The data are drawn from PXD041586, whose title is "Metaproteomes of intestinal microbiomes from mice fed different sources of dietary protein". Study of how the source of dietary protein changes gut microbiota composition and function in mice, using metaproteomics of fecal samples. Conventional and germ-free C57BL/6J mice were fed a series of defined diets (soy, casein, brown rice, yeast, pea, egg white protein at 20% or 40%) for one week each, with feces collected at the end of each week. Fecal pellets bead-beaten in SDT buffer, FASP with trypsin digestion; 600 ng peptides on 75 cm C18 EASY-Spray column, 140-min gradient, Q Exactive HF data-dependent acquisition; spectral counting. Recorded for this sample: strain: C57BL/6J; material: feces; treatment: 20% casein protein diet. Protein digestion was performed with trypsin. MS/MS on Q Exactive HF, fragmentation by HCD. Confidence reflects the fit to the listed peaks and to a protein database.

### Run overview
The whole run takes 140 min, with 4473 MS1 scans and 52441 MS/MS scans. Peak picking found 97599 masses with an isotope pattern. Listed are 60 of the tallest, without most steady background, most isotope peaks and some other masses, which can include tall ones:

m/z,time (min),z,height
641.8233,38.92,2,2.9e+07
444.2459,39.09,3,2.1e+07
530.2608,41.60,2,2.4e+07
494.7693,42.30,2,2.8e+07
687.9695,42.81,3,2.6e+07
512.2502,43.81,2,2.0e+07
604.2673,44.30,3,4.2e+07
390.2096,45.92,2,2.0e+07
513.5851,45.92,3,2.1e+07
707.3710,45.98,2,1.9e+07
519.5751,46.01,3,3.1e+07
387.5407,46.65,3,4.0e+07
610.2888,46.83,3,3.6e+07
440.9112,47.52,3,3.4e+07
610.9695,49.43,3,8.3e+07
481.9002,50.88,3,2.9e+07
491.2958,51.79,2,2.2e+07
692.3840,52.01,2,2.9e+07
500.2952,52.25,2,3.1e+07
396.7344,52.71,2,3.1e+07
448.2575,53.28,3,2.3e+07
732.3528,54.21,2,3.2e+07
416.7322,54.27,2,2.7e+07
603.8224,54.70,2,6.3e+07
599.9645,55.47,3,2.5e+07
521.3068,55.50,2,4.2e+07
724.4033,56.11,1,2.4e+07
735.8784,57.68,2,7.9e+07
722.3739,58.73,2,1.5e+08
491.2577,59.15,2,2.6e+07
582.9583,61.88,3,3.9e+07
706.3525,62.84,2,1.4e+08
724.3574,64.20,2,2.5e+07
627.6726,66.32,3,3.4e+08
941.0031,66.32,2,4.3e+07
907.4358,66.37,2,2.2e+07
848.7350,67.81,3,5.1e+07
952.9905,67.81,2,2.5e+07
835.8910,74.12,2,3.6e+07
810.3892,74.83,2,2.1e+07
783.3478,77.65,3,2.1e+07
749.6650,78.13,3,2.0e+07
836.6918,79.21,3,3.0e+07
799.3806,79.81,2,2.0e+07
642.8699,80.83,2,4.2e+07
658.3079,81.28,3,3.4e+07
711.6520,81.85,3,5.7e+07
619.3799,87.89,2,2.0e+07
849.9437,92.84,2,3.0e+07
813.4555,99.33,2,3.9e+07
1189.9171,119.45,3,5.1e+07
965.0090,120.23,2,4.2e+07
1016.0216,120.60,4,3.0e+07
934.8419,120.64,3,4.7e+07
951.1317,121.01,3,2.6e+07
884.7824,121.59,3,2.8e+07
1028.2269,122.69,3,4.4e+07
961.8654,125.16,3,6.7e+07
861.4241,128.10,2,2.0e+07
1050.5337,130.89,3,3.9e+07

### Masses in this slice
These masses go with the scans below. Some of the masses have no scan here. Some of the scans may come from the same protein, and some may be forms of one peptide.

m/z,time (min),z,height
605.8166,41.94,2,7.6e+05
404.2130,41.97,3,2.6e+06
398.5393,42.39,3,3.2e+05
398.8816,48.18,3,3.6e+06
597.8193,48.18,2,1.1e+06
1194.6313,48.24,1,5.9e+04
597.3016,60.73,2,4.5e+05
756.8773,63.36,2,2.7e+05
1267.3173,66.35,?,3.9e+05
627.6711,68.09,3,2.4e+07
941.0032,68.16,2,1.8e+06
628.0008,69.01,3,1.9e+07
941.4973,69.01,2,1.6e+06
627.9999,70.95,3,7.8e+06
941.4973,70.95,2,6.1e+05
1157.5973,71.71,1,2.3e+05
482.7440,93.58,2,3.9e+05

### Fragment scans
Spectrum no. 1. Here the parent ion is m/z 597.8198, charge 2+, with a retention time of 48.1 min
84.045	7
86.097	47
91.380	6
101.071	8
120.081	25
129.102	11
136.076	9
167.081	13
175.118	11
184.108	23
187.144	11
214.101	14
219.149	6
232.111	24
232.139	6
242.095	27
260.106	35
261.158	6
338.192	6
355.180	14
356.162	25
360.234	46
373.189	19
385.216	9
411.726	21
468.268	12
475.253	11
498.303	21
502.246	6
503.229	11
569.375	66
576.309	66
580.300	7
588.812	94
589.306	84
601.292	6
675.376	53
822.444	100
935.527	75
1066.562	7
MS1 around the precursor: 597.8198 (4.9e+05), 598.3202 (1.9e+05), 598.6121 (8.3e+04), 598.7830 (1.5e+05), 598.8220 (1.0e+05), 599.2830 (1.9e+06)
Possible identities:
- QMIFVTDKGR	near certain
Peak annotations: y1 175.118, y2 232.139, y3 360.234, y5 576.309, y6 675.376, y6++ 338.192, y7 822.444, y7++ 411.726, y8 935.527, y8++ 468.268, y9 1066.562, b2 260.106, b3 373.189, b2-H2O 242.095, b3-H2O 355.180, b3-NH3 356.162, b4-H2O 502.246, b4-NH3 503.229, a1 101.071, a2 232.111, prec-H2O++ 588.812, prec-NH3++ 589.306, int(IF) 261.158, Imm-Q-NH3 84.045, Imm-L/I 86.097, Imm-F 120.081

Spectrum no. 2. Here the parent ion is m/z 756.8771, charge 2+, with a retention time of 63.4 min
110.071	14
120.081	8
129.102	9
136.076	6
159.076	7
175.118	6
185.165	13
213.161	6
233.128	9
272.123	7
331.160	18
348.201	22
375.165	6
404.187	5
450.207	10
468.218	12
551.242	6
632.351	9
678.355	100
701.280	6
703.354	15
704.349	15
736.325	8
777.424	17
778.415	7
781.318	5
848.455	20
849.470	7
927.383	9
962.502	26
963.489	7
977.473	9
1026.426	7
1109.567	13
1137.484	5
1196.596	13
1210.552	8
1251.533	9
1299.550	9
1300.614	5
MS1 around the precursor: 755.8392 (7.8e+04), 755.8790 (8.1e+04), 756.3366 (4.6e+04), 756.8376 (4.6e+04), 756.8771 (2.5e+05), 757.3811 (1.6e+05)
Possible identities:
- ASGTSFNAVPLHPNT	near certain
Peak annotations: y3 331.160, y4 468.218, y6 678.355, y7 777.424, y8 848.455, y9 962.502, y10 1109.567, y11 1196.596, b2 159.076, b6 551.242, b8 736.325, y4-H2O 450.207, int(PLH) 348.201, Imm-H 110.071, Imm-F 120.081

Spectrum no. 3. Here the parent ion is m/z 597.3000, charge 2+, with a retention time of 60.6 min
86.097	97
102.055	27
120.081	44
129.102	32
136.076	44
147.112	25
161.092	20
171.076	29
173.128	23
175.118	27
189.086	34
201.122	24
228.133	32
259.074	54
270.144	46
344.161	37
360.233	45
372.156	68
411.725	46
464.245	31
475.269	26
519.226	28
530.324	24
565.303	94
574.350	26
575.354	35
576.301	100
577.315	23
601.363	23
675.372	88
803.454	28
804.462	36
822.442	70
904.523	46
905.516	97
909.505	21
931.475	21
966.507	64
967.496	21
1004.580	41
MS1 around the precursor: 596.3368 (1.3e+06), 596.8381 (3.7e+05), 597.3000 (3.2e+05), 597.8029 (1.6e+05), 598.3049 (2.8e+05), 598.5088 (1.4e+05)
Compared with scan 1, this peptide measures about 1.04 Da lighter. Recurring here: scan 1's y1, y3, y5, y6, y7 and y7++. Shifted by that mass: that scan's b3 to 372.156.
Possible identities:
- [Gln->pyro-Glu]-QM[Oxidation]IFVTDKGR	very likely
Peak annotations: y1 175.118, y3 360.233, y5 576.301, y6 675.372, y7 822.442, y7++ 411.725, b2 259.074, b3 372.156, b4 519.226, a3 344.161, prec-CH4SO++ 565.303, int(VT-CO) 173.128, int(VT) 201.122, Imm-L/I 86.097, Imm-F 120.081

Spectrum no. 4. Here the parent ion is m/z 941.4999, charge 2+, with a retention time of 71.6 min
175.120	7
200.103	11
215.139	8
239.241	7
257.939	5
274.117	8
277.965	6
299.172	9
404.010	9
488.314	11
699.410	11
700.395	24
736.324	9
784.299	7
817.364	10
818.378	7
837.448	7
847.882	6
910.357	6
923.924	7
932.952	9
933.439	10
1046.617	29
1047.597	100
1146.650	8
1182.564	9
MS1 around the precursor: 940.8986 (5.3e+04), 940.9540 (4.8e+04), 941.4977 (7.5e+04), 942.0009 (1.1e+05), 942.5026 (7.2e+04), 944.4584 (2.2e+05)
Compared with scan 2, this peptide measures about 369.25 Da heavier. The peaks in common include that scan's b8. Shifted by that mass: scan 2's y3 to 700.395 (y6 here), y4 to 837.448 (y7 here), y6 to 1047.597 (y9 here), y7 to 1146.650 (y10 here).
Possible identities:
- ASGTSFNAVPLHPN[Deamidated]TVLR	very likely
Peak annotations: y1 175.120, y4 488.314, y6 700.395, y7 837.448, y9 1047.597, y10 1146.650, b8 736.324, b12 1182.564, b9-H2O 817.364, b9-NH3 818.378

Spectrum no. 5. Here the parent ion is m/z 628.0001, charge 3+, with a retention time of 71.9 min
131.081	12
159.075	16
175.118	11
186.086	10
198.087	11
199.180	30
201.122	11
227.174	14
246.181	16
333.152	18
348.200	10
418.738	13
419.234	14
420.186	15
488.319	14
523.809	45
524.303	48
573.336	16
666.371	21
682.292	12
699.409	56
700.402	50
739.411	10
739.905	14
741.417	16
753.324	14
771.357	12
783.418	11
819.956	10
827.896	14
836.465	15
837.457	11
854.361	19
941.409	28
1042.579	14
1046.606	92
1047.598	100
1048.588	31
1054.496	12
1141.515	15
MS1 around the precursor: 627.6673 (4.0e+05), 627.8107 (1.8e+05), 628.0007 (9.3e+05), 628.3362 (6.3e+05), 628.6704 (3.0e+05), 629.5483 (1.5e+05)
Possible identities:
- ASGTSFN[Deamidated]AVPLHPNTVLR	toss-up
- ASGTSFNAVPLHPN[Deamidated]TVLR	long shot
Too few site-determining ions to place the modification firmly.
Peak annotations for the leading candidate: y1 175.118, y4 488.319, y6 699.409, y7 836.465, y7++ 418.738, y9 1046.606, y9++ 523.809, y10++ 573.336, y12++ 666.371, y13++ 739.905, y14++ 783.418, b2 159.075, b3-H2O 198.087, a2 131.081, int(PLH) 348.200

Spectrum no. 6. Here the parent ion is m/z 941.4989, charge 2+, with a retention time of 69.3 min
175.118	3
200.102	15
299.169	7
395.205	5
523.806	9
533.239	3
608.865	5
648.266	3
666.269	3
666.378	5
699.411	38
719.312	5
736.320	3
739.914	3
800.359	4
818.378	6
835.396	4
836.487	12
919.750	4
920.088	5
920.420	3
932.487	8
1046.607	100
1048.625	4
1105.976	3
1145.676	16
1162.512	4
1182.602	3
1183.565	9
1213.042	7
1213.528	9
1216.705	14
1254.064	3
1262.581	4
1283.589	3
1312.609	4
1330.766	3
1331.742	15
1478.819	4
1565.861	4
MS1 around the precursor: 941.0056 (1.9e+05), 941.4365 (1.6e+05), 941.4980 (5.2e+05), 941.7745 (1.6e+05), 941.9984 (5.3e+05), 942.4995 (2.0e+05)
Relative to scan 2, the neutral mass is about 369.24 Da heavier. Moved by the same mass: that scan's y9 to 1331.742 (y12 here), y10 to 1478.819 (y13 here), y11 to 1565.861 (y14 here).
Possible identities:
- ASGTSFN[Deamidated]AVPLHPNTVLR	near certain
Peak annotations: y1 175.118, y6 699.411, y7 836.487, y9 1046.607, y9++ 523.806, y10 1145.676, y11 1216.705, y11++ 608.865, y12 1331.742, y12++ 666.378, y13 1478.819, y13++ 739.914, y14 1565.861, b7 666.269, b12 1183.565, b6-H2O 533.239, b7-H2O 648.266, b8-H2O 719.312, b9-H2O 818.378, prec-H2O++ 932.487

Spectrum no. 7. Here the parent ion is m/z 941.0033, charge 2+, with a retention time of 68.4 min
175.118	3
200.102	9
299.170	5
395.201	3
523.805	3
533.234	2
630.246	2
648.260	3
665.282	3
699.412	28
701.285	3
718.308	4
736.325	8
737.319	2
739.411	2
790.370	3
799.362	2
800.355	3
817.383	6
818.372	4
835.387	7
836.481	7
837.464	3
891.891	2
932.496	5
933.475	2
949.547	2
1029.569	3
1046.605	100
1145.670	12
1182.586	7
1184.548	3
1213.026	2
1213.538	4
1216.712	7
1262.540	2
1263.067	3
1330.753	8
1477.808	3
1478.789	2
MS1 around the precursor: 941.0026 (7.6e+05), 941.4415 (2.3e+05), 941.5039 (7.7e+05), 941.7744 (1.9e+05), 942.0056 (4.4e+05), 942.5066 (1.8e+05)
Relative to scan 6, the neutral mass is about 0.99 Da lighter. Shared peaks include scan 6's y1, y6, y7, y9, y9++, y10 and y11. Shifted by that mass, divided by the ion's charge: that scan's b7 to 665.282, b12 to 1182.586, y12 to 1330.753, y13 to 1477.808, y13++ to 739.411.
Possible identities:
- ASGTSFNAVPLHPNTVLR	near certain
Peak annotations: y1 175.118, y6 699.412, y7 836.481, y8 949.547, y9 1046.605, y9++ 523.805, y10 1145.670, y11 1216.712, y12 1330.753, y13 1477.808, y13++ 739.411, b7 665.282, b8 736.325, b9 835.387, b12 1182.586, y9-NH3 1029.569, b6-H2O 533.234, b7-NH3 648.260, b8-H2O 718.308, b9-H2O 817.383, b9-NH3 818.372, prec-NH3++ 932.496

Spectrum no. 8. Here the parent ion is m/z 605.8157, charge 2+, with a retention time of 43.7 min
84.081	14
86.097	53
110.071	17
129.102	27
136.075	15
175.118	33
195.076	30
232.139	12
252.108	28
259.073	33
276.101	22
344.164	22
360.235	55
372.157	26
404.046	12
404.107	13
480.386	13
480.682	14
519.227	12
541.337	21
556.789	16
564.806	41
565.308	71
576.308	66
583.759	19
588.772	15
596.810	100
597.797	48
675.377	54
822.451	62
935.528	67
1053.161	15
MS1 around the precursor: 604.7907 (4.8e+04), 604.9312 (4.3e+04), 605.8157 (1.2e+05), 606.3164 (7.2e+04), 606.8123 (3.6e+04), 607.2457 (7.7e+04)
Compared with scan 1, the neutral mass is about 15.99 Da heavier. Recurring here: that scan's y1, y2, y3, y5, y6, y7 and y8. Shifted by that mass: scan 1's b2 to 276.101.
Possible identities:
- QM[Oxidation]IFVTDKGR	near certain
Peak annotations: y1 175.118, y2 232.139, y3 360.235, y5 576.308, y6 675.377, y7 822.451, y8 935.528, b2 276.101, b2-NH3 259.073, b3-NH3 372.157, b4-NH3 519.227, prec-H2O++ 596.810, Imm-K-NH3 84.081, Imm-L/I 86.097

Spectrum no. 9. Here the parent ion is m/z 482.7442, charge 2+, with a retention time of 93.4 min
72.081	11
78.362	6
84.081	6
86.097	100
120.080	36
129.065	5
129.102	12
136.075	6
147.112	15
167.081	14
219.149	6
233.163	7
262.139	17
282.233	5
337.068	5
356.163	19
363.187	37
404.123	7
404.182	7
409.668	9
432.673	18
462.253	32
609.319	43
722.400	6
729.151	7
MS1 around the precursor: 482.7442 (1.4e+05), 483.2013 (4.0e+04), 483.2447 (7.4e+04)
Possible identities:
- [Gln->pyro-Glu]-QMIFVTDK	near certain
Peak annotations: y1 147.112, y2 262.139, y3 363.187, y4 462.253, y5 609.319, y6 722.400, b3 356.163, y1-H2O 129.102, Imm-V 72.081, Imm-K-NH3 84.081, Imm-L/I 86.097, Imm-F 120.080

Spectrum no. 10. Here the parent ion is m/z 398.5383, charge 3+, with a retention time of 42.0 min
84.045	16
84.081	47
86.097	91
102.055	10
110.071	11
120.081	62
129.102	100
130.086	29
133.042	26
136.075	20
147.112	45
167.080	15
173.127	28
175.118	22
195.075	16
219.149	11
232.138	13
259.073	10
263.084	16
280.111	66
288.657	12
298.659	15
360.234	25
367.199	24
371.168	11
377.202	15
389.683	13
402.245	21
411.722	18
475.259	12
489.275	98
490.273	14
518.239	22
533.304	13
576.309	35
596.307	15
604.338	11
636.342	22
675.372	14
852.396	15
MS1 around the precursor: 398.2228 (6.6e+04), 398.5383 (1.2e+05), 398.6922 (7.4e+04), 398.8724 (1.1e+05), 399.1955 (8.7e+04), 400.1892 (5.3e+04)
The same neutral mass as scan 3, in a different charge state, but 19 min earlier. The peaks in common include scan 3's b2, y1, y3, y5, y6 and y7++.
Possible identities:
- [Gln->pyro-Glu]-QM[Oxidation]IFVTDKGR	near certain
Peak annotations: y1 175.118, y2 232.138, y3 360.234, y4 475.259, y5 576.309, y5++ 288.657, y6 675.372, y7++ 411.722, b2 259.073, b2-CH4SO 195.075, a1 84.045, prec-CH4SO+++ 377.202, Imm-K-NH3 84.081, Imm-L/I 86.097, Imm-F 120.081

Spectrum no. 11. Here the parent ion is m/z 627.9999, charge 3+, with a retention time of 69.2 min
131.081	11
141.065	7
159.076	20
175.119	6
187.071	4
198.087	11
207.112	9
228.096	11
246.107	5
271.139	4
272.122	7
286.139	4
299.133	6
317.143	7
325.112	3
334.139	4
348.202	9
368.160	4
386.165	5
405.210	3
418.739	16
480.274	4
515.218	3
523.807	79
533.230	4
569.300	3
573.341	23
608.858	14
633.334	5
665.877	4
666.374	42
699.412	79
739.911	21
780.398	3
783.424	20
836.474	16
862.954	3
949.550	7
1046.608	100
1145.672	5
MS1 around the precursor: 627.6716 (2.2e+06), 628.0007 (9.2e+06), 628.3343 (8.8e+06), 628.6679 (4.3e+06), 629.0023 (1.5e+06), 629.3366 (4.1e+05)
Same neutral mass as scan 6, at another charge and at about the same time. Shared peaks include that scan's y6, y7, y9, y9++, y10, y11++, y12++ and y13++.
Possible identities:
- ASGTSFN[Deamidated]AVPLHPNTVLR	near certain
Peak annotations: y1 175.119, y6 699.412, y7 836.474, y7++ 418.739, y8 949.550, y9 1046.608, y9++ 523.807, y10 1145.672, y10++ 573.341, y11++ 608.858, y12++ 666.374, y13++ 739.911, y14++ 783.424, b2 159.076, b4 317.143, b2-H2O 141.065, b3-H2O 198.087, b4-H2O 299.133, b5-H2O 386.165, b6-H2O 533.230, a2 131.081, int(N[Deamidated]A) 187.071, int(SGT-H2O) 228.096, int(SGT) 246.107, int(N[Deamidated]AV) 286.139, int(FN[Deamidated]A) 334.139, int(PLH) 348.202

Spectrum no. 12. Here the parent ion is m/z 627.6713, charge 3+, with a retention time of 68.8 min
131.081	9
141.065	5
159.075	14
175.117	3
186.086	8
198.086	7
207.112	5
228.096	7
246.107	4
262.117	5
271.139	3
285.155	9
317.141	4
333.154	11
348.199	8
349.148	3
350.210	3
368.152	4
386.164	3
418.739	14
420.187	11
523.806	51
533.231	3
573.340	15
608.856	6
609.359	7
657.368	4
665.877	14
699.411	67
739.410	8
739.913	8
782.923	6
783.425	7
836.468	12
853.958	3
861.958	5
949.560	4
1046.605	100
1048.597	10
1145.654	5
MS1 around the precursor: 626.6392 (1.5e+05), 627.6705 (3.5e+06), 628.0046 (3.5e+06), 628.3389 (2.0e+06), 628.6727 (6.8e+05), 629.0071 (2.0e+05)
The same neutral mass as scan 7, at another charge and at about the same time. The peaks in common include scan 7's y1, y6, y7, y8, y9, y9++, y10 and y13++.
Possible identities:
- ASGTSFNAVPLHPNTVLR	near certain
Peak annotations: y1 175.117, y6 699.411, y6++ 350.210, y7 836.468, y7++ 418.739, y8 949.560, y9 1046.605, y9++ 523.806, y10 1145.654, y10++ 573.340, y11++ 608.856, y12++ 665.877, y13++ 739.410, y14++ 782.923, y16++ 861.958, b2 159.075, b4 317.141, b17++ 853.958, y12-NH3++ 657.368, b2-H2O 141.065, b3-H2O 198.086, b5-H2O 386.164, b6-H2O 533.231, a2 131.081, int(NA) 186.086, int(SGT-H2O) 228.096, int(SGT) 246.107, int(FN) 262.117, int(NAV) 285.155, int(FNA) 333.154, int(PLH) 348.199, int(SFN) 349.148, int(SFNA) 420.187, y11++ 13C 609.359, y13++ 13C 739.913, y14++ 13C 783.425

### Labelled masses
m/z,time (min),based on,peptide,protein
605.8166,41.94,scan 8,QM[Oxidation]IFVTDKGR,Zg16
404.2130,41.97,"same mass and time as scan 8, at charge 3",QM[Oxidation]IFVTDKGR,Zg16
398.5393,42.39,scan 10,[Gln->pyro-Glu]-QM[Oxidation]IFVTDKGR,Zg16
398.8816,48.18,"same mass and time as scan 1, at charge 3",QMIFVTDKGR,Zg16
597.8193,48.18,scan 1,QMIFVTDKGR,Zg16
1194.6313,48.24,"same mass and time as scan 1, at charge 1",QMIFVTDKGR,Zg16
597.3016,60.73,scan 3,[Gln->pyro-Glu]-QM[Oxidation]IFVTDKGR,Zg16
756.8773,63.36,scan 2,ASGTSFNAVPLHPNT,Zg16
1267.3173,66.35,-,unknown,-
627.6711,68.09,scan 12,ASGTSFNAVPLHPNTVLR,Zg16
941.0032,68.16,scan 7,ASGTSFNAVPLHPNTVLR,Zg16
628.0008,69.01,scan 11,ASGTSFN[Deamidated]AVPLHPNTVLR,Zg16
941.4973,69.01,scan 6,ASGTSFN[Deamidated]AVPLHPNTVLR,Zg16
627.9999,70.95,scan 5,ASGTSFN[Deamidated]AVPLHPNTVLR (site uncertain),Zg16
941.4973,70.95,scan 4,ASGTSFNAVPLHPN[Deamidated]TVLR,Zg16
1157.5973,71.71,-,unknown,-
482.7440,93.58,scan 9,[Gln->pyro-Glu]-QMIFVTDK,Zg16

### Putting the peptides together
- Scans 1, 2, 3, 4, 5, 6, 7, 8, 9, 10, 11 and 12: 4 peptides of Zymogen granule membrane protein 16 (Zg16, Q8K0C5, Mus musculus). These scans cover residues 107-116 and 123-140 of its 167 residues.